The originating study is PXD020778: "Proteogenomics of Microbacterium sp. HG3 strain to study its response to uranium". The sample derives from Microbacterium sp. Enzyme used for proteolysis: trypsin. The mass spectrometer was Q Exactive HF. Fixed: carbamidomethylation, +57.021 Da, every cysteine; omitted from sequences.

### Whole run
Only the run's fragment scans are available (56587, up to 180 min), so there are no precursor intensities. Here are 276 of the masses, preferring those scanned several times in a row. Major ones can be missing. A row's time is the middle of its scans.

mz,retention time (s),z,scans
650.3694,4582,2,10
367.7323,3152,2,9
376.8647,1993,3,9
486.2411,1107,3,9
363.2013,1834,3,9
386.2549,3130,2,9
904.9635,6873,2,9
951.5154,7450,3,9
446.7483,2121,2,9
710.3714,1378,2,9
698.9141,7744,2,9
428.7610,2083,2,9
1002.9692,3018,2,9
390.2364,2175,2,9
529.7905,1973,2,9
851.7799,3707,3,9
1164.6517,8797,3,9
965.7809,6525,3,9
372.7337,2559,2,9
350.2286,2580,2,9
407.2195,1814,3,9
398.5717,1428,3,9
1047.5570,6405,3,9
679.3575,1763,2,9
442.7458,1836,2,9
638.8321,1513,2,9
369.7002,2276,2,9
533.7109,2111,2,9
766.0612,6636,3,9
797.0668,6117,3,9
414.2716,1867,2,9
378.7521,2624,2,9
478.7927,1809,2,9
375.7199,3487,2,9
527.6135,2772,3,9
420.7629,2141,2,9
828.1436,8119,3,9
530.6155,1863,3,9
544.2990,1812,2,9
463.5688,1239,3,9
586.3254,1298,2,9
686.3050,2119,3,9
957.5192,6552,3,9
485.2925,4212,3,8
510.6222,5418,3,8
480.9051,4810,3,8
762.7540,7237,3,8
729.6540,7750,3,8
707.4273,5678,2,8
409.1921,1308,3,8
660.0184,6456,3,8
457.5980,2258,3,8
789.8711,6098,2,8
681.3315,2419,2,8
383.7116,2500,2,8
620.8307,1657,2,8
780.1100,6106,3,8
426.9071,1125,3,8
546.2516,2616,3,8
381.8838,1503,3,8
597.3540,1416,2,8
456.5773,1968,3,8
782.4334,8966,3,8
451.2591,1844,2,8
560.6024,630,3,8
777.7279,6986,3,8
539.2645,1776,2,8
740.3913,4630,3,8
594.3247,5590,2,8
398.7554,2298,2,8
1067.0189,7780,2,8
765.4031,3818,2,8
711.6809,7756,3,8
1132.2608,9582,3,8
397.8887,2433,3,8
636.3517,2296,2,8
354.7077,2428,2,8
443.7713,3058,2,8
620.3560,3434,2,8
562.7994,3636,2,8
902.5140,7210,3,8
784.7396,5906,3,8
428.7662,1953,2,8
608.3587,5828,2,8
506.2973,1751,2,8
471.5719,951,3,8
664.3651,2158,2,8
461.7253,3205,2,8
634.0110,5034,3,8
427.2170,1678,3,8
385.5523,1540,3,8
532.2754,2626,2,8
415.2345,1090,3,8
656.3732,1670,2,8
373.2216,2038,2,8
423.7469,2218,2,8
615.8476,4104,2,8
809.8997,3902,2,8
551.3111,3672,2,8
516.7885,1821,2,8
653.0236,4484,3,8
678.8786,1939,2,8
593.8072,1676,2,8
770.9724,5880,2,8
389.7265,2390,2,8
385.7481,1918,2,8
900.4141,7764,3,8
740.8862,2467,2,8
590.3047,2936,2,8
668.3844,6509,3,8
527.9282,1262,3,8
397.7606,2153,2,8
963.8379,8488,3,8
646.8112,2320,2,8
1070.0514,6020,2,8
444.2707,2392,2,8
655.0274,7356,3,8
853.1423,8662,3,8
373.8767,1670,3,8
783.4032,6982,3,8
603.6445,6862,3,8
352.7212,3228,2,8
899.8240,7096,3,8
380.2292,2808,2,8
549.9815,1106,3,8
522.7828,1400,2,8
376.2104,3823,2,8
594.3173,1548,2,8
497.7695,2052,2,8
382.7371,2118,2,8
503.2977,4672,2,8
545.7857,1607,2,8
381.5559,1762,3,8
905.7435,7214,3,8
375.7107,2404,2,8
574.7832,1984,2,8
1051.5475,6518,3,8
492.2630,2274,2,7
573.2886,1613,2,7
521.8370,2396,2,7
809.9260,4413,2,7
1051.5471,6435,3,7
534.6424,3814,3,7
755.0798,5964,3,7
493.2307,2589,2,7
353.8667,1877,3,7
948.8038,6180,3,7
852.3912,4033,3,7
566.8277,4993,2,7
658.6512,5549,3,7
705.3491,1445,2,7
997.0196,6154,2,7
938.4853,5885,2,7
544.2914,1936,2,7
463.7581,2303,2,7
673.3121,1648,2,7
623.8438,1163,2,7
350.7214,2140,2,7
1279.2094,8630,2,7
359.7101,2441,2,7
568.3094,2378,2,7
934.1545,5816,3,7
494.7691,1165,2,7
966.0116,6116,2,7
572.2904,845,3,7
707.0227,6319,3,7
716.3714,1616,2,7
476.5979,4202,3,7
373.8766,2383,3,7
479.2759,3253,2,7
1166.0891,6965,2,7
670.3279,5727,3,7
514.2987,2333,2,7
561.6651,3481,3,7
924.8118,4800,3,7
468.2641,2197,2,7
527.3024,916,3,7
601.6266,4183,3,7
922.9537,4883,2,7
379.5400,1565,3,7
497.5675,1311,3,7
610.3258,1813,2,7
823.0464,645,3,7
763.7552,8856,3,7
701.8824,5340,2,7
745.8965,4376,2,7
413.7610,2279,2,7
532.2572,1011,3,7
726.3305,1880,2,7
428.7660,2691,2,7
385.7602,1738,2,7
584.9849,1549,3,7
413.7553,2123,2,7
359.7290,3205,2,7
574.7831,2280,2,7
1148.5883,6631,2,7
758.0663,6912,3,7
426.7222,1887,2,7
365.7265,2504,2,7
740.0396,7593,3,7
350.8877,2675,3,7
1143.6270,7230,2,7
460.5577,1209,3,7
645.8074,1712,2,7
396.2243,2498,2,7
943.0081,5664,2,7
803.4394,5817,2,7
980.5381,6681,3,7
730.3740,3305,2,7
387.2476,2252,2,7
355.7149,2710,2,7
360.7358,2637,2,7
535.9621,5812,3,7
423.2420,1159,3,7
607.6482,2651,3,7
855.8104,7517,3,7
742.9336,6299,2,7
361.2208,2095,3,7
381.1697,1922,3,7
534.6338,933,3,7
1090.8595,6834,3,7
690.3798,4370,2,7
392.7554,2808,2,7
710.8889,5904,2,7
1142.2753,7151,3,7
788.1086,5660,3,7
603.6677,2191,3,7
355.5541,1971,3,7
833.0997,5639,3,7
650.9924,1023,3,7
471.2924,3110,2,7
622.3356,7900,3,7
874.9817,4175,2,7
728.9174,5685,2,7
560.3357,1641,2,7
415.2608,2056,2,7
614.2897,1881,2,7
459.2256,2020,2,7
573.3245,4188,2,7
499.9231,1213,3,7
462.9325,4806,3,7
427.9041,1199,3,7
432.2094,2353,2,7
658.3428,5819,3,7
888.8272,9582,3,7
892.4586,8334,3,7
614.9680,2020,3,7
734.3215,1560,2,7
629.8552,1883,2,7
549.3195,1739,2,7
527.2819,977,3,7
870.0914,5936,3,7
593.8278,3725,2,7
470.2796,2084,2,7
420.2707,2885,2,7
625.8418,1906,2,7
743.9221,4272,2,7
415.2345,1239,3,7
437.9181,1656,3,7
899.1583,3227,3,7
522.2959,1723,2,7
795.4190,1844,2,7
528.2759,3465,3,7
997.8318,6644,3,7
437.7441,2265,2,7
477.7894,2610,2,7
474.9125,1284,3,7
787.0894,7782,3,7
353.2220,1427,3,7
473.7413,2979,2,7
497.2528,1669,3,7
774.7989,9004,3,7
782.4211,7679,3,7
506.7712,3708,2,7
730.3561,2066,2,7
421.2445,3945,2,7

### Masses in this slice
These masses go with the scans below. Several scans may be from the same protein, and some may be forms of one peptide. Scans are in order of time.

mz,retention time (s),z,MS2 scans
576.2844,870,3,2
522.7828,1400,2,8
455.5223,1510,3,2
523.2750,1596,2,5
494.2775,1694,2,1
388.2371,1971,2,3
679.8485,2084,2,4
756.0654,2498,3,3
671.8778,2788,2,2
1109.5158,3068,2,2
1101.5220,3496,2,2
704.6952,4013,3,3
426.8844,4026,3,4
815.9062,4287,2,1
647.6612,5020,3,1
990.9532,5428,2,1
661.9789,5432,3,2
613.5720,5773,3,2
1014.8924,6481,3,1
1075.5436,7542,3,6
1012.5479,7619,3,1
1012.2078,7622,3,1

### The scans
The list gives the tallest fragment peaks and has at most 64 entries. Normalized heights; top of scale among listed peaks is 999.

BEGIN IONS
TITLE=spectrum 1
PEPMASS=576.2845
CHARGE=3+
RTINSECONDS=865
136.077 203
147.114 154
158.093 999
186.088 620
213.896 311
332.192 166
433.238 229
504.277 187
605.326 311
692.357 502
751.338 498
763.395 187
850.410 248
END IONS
Peptide call: NADEHIAVNASTATGQK, probability 99%
Peak labels:
* 147.114 = y1
* 158.093 = a2
* 186.088 = b2
* 332.192 = y3
* 433.238 = y4
* 504.277 = y5
* 605.326 = y6
* 692.357 = y7
* 751.338 = b7
* 763.395 = y8
* 850.410 = b8

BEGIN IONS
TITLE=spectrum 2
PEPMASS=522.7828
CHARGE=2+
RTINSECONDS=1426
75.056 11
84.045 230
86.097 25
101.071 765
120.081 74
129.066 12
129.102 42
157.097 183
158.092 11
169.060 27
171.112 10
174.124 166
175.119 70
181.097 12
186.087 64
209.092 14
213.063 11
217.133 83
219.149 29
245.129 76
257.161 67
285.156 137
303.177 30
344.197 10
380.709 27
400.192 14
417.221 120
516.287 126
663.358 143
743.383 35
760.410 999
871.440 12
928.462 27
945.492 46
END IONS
Peptide call: VGQPFVNQR, probability 99%
Peak labels:
* 84.045 = imm(Q-NH3)
* 101.071 = imm(Q)
* 120.081 = imm(F)
* 129.102 = a2
* 157.097 = b2
* 158.092 = y1-NH3
* 175.119 = y1
* 186.087 = internal-GQ
* 217.133 = internal-PF-CO
* 245.129 = internal-PF
* 257.161 = a3
* 285.156 = b3
* 303.177 = y2
* 344.197 = internal-PFV
* 380.709 = y6++
* 400.192 = y3-NH3
* 417.221 = y3
* 516.287 = y4
* 663.358 = y5
* 743.383 = y6-NH3
* 760.410 = y6
* 871.440 = y7-NH3
* 928.462 = y8-NH3
* 945.492 = y8

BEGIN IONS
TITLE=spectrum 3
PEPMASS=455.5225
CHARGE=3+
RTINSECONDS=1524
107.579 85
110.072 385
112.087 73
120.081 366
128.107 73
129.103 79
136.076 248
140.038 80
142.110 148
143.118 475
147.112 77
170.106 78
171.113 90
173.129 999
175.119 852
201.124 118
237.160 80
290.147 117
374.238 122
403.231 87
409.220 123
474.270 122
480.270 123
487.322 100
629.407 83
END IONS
Peptide call: unidentified

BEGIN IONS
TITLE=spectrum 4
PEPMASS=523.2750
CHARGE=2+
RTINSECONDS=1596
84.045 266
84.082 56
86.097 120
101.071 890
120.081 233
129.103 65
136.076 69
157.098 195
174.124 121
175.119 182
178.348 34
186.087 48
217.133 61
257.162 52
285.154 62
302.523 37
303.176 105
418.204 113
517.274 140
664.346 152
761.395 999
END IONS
Against scan 2, this peptide measures about 0.98 Da heavier. Shared peaks include scan 2's b2, b3, y1 and y2. Shifted by that mass: that scan's y3 to 418.204, y4 to 517.274, y5 to 664.346, y6 to 761.395.
Peptide call: VGQPFVN[+0.9840]QR, probability 85% or VGQPFVNQ[+0.9840]R, probability 10%
Localization is not certain.
Peak labels for the first candidate:
* 84.045 = imm(Q-NH3)
* 101.071 = imm(Q)
* 120.081 = imm(F)
* 129.103 = a2
* 157.098 = b2
* 175.119 = y1
* 186.087 = internal-GQ
* 257.162 = a3
* 285.154 = b3
* 303.176 = y2
* 418.204 = y3
* 517.274 = y4
* 664.346 = y5
* 761.395 = y6

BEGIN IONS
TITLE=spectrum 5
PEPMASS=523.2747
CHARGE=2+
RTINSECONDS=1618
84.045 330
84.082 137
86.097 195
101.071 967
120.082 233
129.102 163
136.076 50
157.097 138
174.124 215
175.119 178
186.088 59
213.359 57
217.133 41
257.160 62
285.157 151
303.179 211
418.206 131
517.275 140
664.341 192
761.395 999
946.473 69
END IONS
The same precursor as scan 4 and at about the same time. Shared peaks include scan 4's b2, b3, y1, y2, y3, y4, y5 and y6.
Peptide call: VGQPFVN[+0.9840]QR, probability 95% or VGQPFVNQ[+0.9840]R, probability 5%
Localization is not certain.
Peak labels for the first candidate:
* 84.045 = imm(Q-NH3)
* 101.071 = imm(Q)
* 120.082 = imm(F)
* 129.102 = a2
* 157.097 = b2
* 175.119 = y1
* 186.088 = internal-GQ
* 257.160 = a3
* 285.157 = b3
* 303.179 = y2
* 418.206 = y3
* 517.275 = y4
* 664.341 = y5
* 761.395 = y6
* 946.473 = y8

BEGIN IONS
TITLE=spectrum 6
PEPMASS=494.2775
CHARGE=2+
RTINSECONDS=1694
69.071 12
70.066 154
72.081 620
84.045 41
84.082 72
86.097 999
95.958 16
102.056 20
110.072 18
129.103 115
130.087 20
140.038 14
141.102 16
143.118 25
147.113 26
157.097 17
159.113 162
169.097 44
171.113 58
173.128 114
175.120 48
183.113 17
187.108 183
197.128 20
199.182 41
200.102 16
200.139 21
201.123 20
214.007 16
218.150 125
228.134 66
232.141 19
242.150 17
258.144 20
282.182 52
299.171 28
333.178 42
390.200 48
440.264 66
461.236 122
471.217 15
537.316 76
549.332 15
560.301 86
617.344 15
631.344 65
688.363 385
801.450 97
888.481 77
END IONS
Peptide call: VSIGAVAGDAK, probability 99%
Peak labels:
* 72.081 = imm(V)
* 84.082 = imm(K-NH3)
* 86.097 = imm(L/I)
* 129.103 = y1-H2O
* 130.087 = y1-NH3
* 143.118 = internal-IG-CO
* 147.113 = y1
* 159.113 = a2
* 169.097 = b2-H2O
* 171.113 = internal-IG
* 187.108 = b2
* 200.139 = y2-H2O
* 201.123 = y2-NH3
* 218.150 = y2
* 228.134 = internal-GAV
* 242.150 = internal-IGA
* 258.144 = internal-SIG
* 282.182 = b3-H2O
* 299.171 = internal-GAVA
* 333.178 = y3
* 390.200 = y4
* 461.236 = y5
* 560.301 = y6
* 631.344 = y7
* 688.363 = y8
* 801.450 = y9
* 888.481 = y10

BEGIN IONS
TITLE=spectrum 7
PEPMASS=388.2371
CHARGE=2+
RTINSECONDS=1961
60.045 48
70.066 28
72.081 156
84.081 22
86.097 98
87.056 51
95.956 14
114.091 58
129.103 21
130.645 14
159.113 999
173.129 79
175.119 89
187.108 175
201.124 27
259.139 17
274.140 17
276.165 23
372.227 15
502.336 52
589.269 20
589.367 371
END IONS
Peptide call: SVSLLTR, probability 98%
Peak labels:
* 60.045 = a1
* 72.081 = imm(V)
* 86.097 = imm(L/I)
* 159.113 = a2
* 173.129 = internal-SL-CO
* 175.119 = y1
* 187.108 = b2
* 201.124 = internal-SL
* 259.139 = y2-NH3
* 274.140 = b3
* 276.165 = y2
* 372.227 = y3-NH3
* 502.336 = y4
* 589.367 = y5

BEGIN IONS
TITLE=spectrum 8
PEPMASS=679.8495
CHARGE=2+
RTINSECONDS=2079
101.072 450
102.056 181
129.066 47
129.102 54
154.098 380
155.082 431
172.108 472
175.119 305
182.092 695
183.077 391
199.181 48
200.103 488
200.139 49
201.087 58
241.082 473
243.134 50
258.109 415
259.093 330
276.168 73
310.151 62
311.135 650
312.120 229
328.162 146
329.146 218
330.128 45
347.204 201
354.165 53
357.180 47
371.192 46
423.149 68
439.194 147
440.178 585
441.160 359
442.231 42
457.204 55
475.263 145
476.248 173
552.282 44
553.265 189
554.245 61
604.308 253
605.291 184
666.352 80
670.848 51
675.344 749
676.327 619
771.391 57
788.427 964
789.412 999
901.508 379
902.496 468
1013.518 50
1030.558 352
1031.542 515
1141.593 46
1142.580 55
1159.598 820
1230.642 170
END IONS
Peptide call: QAQEILAEQ[+0.9840]ATR, probability 80% or QAQ[+0.9840]EILAEQATR, probability 10%
Localization is not certain.
Peak labels for the first candidate:
* 101.072 = a1
* 102.056 = imm(E)
* 172.108 = a2
* 175.119 = y1
* 182.092 = b2-H2O
* 183.077 = b2-NH3
* 200.103 = b2
* 201.087 = internal-AE
* 241.082 = internal-EQ[+0.9840]-H2O
* 243.134 = internal-EI
* 258.109 = internal-QE
* 259.093 = internal-EQ[+0.9840]
* 276.168 = y2
* 310.151 = b3-H2O
* 311.135 = b3-NH3
* 312.120 = internal-AEQ[+0.9840]-H2O
* 328.162 = b3
* 329.146 = internal-AQE
* 330.128 = internal-AEQ[+0.9840]
* 347.204 = y3
* 371.192 = internal-QEI
* 439.194 = b4-H2O
* 440.178 = b4-NH3
* 442.231 = internal-AQEI
* 457.204 = b4
* 476.248 = y4
* 552.282 = b5-H2O
* 553.265 = b5-NH3
* 605.291 = y5
* 666.352 = b6-NH3
* 670.848 = p-H2O++
* 676.327 = y6
* 789.412 = y7
* 902.496 = y8
* 1013.518 = y9-H2O
* 1031.542 = y9
* 1141.593 = y10-H2O
* 1142.580 = y10-NH3
* 1159.598 = y10
* 1230.642 = y11

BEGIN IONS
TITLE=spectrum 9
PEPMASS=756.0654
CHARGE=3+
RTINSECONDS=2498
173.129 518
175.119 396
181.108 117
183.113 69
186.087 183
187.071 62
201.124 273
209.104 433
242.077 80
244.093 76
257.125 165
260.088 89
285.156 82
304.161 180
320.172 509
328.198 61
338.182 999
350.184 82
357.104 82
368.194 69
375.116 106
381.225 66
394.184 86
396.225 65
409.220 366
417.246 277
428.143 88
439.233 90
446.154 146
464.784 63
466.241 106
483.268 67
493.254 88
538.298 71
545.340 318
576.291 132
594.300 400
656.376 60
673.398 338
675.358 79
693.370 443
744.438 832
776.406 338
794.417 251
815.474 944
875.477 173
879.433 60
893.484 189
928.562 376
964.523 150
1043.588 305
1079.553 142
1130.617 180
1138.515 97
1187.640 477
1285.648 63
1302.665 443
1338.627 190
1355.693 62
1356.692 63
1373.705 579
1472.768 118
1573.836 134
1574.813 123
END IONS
Peptide call: SIHAGQVTVADGSDLAAQKLER, probability 99%
Peak labels:
* 173.129 = a2
* 175.119 = y1
* 181.108 = internal-HA-CO
* 183.113 = b2-H2O
* 186.087 = internal-GQ
* 187.071 = internal-AD
* 201.124 = b2
* 209.104 = internal-HA
* 242.077 = internal-DGS-H2O
* 244.093 = internal-ADG
* 257.125 = internal-AGQ
* 260.088 = internal-DGS
* 285.156 = internal-GQV
* 304.161 = y2
* 320.172 = b3-H2O
* 328.198 = y5-H2O++
* 338.182 = b3
* 375.116 = internal-DGSD
* 381.225 = a4
* 394.184 = internal-HAGQ
* 409.220 = b4
* 417.246 = y3
* 464.784 = y8++
* 466.241 = b5
* 545.340 = y4
* 576.291 = b6-H2O
* 594.300 = b6
* 656.376 = y5-NH3
* 673.398 = y5
* 675.358 = b7-H2O
* 693.370 = b7
* 744.438 = y6
* 776.406 = b8-H2O
* 794.417 = b8
* 815.474 = y7
* 875.477 = b9-H2O
* 893.484 = b9
* 928.562 = y8
* 964.523 = b10
* 1043.588 = y9
* 1079.553 = b11
* 1130.617 = y10
* 1187.640 = y11
* 1285.648 = y12-NH3
* 1302.665 = y12
* 1338.627 = b14
* 1355.693 = y13-H2O
* 1356.692 = y13-H2O isotope
* 1373.705 = y13
* 1472.768 = y14

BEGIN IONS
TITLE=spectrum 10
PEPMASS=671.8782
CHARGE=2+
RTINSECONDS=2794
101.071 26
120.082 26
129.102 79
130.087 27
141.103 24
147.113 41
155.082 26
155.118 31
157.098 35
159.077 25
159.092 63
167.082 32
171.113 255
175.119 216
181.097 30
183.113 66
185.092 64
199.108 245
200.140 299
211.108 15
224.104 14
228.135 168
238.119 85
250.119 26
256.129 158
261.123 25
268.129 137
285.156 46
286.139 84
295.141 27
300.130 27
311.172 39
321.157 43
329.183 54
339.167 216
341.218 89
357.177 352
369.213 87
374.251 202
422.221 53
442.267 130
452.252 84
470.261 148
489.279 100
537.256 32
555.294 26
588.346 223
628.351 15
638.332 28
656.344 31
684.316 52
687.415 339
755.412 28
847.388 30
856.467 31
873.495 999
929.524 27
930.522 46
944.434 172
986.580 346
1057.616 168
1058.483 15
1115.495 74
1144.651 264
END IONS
Peptide call: TPSAIWVVDAKR, probability 99%
Peak labels:
* 157.098 = internal-PS-CO
* 159.077 = internal-SA
* 159.092 = imm(W)
* 167.082 = internal-PS-H2O
* 171.113 = a2
* 175.119 = y1
* 181.097 = b2-H2O
* 185.092 = internal-PS
* 199.108 = b2
* 200.140 = internal-AK
* 238.119 = internal-PSA-H2O
* 256.129 = internal-PSA
* 268.129 = b3-H2O
* 286.139 = b3
* 329.183 = a4
* 339.167 = b4-H2O
* 357.177 = b4
* 369.213 = internal-PSAI
* 374.251 = y3
* 442.267 = a5
* 452.252 = b5-H2O
* 470.261 = b5
* 489.279 = y4
* 555.294 = internal-PSAIW
* 588.346 = y5
* 638.332 = b6-H2O
* 656.344 = b6
* 687.415 = y6
* 755.412 = b7
* 856.467 = y7-NH3
* 873.495 = y7
* 986.580 = y8
* 1057.616 = y9
* 1144.651 = y10

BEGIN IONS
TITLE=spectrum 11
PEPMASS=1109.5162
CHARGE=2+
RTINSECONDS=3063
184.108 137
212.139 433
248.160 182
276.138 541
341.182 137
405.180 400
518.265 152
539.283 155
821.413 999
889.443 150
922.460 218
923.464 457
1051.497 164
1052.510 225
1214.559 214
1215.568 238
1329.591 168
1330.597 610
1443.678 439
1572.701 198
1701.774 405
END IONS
Peptide call: M[+15.9949]KELEELDYETPANSGFTK, probability 99%
Peak labels:
* 212.139 = b2-CH4SO
* 248.160 = y2
* 276.138 = b2
* 341.182 = b3-CH4SO
* 405.180 = b3
* 518.265 = b4
* 539.283 = y5
* 821.413 = y8
* 889.443 = b7
* 922.460 = y9
* 1051.497 = y10
* 1214.559 = y11
* 1215.568 = y11 isotope
* 1329.591 = y12

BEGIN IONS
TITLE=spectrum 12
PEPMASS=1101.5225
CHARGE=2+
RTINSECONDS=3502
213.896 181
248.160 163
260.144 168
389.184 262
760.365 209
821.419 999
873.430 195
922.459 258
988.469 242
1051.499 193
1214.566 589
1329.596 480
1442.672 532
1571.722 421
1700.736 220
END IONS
Compared with scan 11, the neutral mass is about 15.99 Da lighter. Recurring here: that scan's y2, y8, y9, y10, y11 and y12. Moved by the same mass: scan 11's b2 to 260.144, b3 to 389.184.
Peptide call: MKELEELDYETPANSGFTK, probability 99%
Peak labels:
* 248.160 = y2
* 260.144 = b2
* 389.184 = b3
* 760.365 = b6
* 821.419 = y8
* 873.430 = b7
* 922.459 = y9
* 988.469 = b8
* 1051.499 = y10
* 1214.566 = y11
* 1329.596 = y12
* 1442.672 = y13
* 1571.722 = y14
* 1700.736 = y15

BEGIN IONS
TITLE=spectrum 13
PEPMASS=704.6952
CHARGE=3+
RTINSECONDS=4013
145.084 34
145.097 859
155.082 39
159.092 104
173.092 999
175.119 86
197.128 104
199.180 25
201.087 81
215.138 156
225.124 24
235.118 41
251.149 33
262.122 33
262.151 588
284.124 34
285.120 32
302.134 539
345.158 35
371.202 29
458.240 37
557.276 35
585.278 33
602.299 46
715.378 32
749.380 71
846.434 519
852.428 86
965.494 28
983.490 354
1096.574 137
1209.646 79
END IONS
Peptide call: TAEIGSSAWLIHPTTAVDSR, probability 90%
Peak labels:
* 145.097 = a2
* 155.082 = b2-H2O
* 159.092 = imm(W)
* 173.092 = b2
* 175.119 = y1
* 201.087 = internal-AE
* 235.118 = internal-HP
* 251.149 = internal-IH
* 262.151 = y2
* 284.124 = b3-H2O
* 302.134 = b3
* 345.158 = internal-SAW
* 458.240 = y4-H2O
* 749.380 = y7
* 846.434 = y8
* 983.490 = y9
* 1096.574 = y10

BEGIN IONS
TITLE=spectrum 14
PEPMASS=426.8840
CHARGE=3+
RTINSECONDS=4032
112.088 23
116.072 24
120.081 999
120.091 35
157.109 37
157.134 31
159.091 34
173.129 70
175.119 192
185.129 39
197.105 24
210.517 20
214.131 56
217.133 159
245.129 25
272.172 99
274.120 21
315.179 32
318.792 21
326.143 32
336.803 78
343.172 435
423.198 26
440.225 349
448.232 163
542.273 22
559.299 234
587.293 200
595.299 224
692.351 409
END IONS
Peptide call: RGEPFPFSWR, probability 99%
Peak labels:
* 112.088 = imm(R-NH3)
* 120.081 = imm(F)
* 157.109 = y1-H2O
* 159.091 = imm(W)
* 175.119 = y1
* 197.105 = b2-NH3
* 214.131 = b2
* 217.133 = internal-PF-CO
* 245.129 = internal-PF
* 274.120 = internal-SW
* 315.179 = a3
* 326.143 = b3-NH3
* 343.172 = b3
* 423.198 = b4-NH3
* 440.225 = b4
* 448.232 = y3
* 559.299 = a5
* 587.293 = b5
* 595.299 = y4
* 692.351 = y5

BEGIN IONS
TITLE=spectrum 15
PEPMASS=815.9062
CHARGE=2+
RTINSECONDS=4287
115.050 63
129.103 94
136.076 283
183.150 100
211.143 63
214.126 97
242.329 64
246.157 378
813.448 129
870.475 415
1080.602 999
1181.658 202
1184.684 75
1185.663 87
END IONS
Peptide call: GGDGYTPIGPELIDAR, probability 90%
Peak labels:
* 115.050 = b2
* 136.076 = imm(Y)
* 183.150 = internal-PI-CO
* 211.143 = internal-PI
* 246.157 = y2
* 813.448 = y7
* 870.475 = y8
* 1080.602 = y10
* 1181.658 = y11

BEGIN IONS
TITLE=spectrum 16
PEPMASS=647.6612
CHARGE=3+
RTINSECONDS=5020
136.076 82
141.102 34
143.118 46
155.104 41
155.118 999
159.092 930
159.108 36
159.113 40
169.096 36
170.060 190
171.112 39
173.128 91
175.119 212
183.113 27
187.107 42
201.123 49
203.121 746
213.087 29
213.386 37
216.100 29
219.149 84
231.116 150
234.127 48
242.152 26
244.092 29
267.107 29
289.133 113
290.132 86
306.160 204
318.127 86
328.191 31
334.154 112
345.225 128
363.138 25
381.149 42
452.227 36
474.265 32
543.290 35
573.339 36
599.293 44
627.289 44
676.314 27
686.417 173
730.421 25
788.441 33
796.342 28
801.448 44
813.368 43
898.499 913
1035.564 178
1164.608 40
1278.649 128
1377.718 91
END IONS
Peptide call: VMWFVNEHPDLVEGIR, probability 99%
Peak labels:
* 143.118 = internal-GI-CO
* 159.092 = imm(W)
* 171.112 = internal-GI
* 175.119 = y1
* 203.121 = a2
* 213.087 = internal-PD
* 216.100 = internal-NE-CO
* 231.116 = b2
* 244.092 = internal-NE
* 267.107 = internal-EH
* 290.132 = internal-MW-CO
* 306.160 = internal-WF-CO
* 318.127 = internal-MW
* 334.154 = internal-WF
* 345.225 = y3
* 474.265 = y4
* 573.339 = y5
* 676.314 = b11-NH3++
* 686.417 = y6
* 801.448 = y7
* 898.499 = y8
* 1035.564 = y9
* 1164.608 = y10
* 1278.649 = y11
* 1377.718 = y12

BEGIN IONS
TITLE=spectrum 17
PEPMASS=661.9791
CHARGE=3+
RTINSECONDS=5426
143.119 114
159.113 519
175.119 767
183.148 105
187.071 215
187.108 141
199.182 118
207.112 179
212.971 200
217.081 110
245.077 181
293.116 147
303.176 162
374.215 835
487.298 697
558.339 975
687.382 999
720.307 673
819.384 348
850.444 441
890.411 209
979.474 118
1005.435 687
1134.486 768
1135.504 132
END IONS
Peptide call: FRWDDVADEYEALAQR, probability 99%
Peak labels:
* 175.119 = y1
* 187.071 = internal-AD
* 217.081 = internal-DE-CO
* 245.077 = internal-DE
* 303.176 = y2
* 374.215 = y3
* 487.298 = y4
* 558.339 = y5
* 687.382 = y6
* 720.307 = b5
* 819.384 = b6
* 850.444 = y7
* 890.411 = b7
* 979.474 = y8
* 1005.435 = b8
* 1134.486 = b9

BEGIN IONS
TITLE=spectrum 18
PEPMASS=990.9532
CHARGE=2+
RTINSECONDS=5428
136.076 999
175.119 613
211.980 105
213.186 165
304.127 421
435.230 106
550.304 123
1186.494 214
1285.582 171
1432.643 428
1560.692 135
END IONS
Peptide call: GTYVQFVDQDDYLFDR, probability 90%
Peak labels:
* 136.076 = imm(Y)
* 175.119 = y1
* 304.127 = b3-H2O
* 550.304 = y4
* 1186.494 = y9
* 1285.582 = y10
* 1432.643 = y11
* 1560.692 = y12

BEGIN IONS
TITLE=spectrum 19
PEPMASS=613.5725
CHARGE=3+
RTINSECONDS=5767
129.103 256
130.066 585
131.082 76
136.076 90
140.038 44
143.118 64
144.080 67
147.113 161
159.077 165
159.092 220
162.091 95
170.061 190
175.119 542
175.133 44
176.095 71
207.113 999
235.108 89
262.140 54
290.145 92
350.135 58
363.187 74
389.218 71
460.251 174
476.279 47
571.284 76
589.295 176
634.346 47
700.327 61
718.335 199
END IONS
Peptide call: unassigned

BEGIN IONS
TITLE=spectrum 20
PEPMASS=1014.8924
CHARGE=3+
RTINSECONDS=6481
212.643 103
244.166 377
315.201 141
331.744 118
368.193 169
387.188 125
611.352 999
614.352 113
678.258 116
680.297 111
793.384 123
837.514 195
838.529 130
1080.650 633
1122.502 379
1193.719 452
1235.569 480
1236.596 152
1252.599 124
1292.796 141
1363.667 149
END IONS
Peptide call: no confident match
A peptide near this m/z would explain some peaks: ASSRYDIAEELKSADLVIGSVLIPGAAAPK (3+), giving y2 244.166, y3 315.201, y7 611.352, b6 680.297, b7 793.384, y9 837.514, b10 1122.502, y13 1193.719, y14 1292.796

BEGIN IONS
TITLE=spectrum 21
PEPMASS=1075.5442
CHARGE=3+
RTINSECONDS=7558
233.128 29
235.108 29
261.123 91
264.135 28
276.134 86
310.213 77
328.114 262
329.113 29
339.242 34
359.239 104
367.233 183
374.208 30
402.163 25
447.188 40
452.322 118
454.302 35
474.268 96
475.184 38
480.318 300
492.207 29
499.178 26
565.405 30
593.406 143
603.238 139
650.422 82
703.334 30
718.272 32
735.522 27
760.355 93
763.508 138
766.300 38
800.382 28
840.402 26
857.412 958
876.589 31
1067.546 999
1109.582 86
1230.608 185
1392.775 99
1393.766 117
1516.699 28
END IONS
Peptide call: LGIPVIGILDTNADPDDFQYPIPGNDDAIR, probability 90%
Peak labels:
* 233.128 = internal-YP-CO
* 261.123 = internal-YP
* 276.134 = internal-FQ
* 310.213 = internal-IPV
* 328.114 = internal-DPD
* 359.239 = y3
* 367.233 = internal-GIPV
* 374.208 = internal-YPI
* 402.163 = internal-DTNA
* 452.322 = a5
* 474.268 = y4
* 475.184 = internal-PDDF
* 480.318 = b5
* 499.178 = internal-PGNDD
* 565.405 = a6
* 593.406 = b6
* 603.238 = internal-PDDFQ
* 650.422 = b7
* 703.334 = y6
* 760.355 = y7
* 763.508 = b8
* 766.300 = internal-PDDFQY
* 857.412 = y8
* 876.589 = b9
* 1067.546 = y10
* 1230.608 = y11
* 1392.775 = b14

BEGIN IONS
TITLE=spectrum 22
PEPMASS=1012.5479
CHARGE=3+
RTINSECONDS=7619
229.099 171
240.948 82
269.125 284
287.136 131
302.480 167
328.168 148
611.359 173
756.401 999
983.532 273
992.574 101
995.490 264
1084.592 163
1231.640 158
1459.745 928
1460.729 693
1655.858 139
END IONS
Peptide call: AQSIPMVVALIAGQPVPMFTGAVPEQQVR selected as M+1, probability 90%
Peak labels:
* 229.099 = internal-PM
* 269.125 = b3-H2O
* 287.136 = b3
* 328.168 = internal-PMV
* 611.359 = internal-PMVVAL
* 756.401 = y6
* 983.532 = y9
* 992.574 = b10-H2O
* 1084.592 = y10
* 1231.640 = y11
* 1459.745 = y13
* 1655.858 = y15

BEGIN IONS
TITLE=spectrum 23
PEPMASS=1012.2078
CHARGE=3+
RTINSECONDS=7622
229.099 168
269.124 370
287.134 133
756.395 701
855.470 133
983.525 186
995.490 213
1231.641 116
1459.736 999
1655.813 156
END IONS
Peptide call: AQSIPMVVALIAGQPVPMFTGAVPEQQVR, probability 60%
Peak labels:
* 229.099 = internal-PM
* 269.124 = b3-H2O
* 287.134 = b3
* 756.395 = y6
* 855.470 = y7
* 983.525 = y9
* 1231.641 = y11
* 1459.736 = y13

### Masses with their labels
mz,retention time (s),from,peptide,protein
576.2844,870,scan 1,NADEHIAVNASTATGQK,Endo-alpha-N-acetylgalactosaminidase (A0AAD3ZXP0)
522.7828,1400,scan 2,VGQPFVNQR,rpsB
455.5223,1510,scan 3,not assigned,-
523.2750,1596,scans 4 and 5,VGQPFVN[+0.9840]QR (site uncertain),rpsB
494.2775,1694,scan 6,VSIGAVAGDAK,Endo-alpha-N-acetylgalactosaminidase (A0AAD3ZXP0)
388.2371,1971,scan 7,SVSLLTR,rpsB
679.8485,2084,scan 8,QAQEILAEQ[+0.9840]ATR (site uncertain),rpsB
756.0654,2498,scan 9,SIHAGQVTVADGSDLAAQKLER,-
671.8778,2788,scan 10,TPSAIWVVDAKR,rpsB
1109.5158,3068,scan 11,M[+15.9949]KELEELDYETPANSGFTK,rpsB
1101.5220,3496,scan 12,MKELEELDYETPANSGFTK,rpsB
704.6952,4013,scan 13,TAEIGSSAWLIHPTTAVDSR,Endo-alpha-N-acetylgalactosaminidase (A0AAD3ZXP0)
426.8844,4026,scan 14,RGEPFPFSWR,ATP-dependent DNA ligase (A0ACD4B400)
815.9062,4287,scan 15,GGDGYTPIGPELIDAR,-
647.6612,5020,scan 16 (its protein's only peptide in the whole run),VMWFVNEHPDLVEGIR,3-hydroxyisobutyryl-CoA hydrolase (A0A4Y4B730) (rests on one peptide)
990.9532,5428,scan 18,GTYVQFVDQDDYLFDR,-
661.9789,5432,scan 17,FRWDDVADEYEALAQR,-
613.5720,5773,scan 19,not assigned,-
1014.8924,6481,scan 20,not assigned,-
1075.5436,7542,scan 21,LGIPVIGILDTNADPDDFQYPIPGNDDAIR,rpsB
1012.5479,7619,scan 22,AQSIPMVVALIAGQPVPMFTGAVPEQQVR selected as M+1,Tetratricopeptide repeat protein (A0ACD4B1L1)
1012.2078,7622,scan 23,AQSIPMVVALIAGQPVPMFTGAVPEQQVR (uncertain),"Tetratricopeptide repeat protein (A0ACD4B1L1), if the peptide is right"

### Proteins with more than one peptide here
- Scans 1, 6 and 13: 3 peptides of Endo-alpha-N-acetylgalactosaminidase (F6W70_11765, A0AAD3ZXP0, Microbacterium maritypicum). These scans cover residues 347-363, 409-428 and 1011-1021 of its 1725 residues.
- Scans 2, 4, 5, 7, 8, 10, 11, 12 and 21: 6 peptides of 30S ribosomal protein S2 (rpsB, A0ACD4B1K3, Microbacterium maritypicum). These scans cover residues 75-95, 114-132, 158-169 and 180-216 of its 316 residues.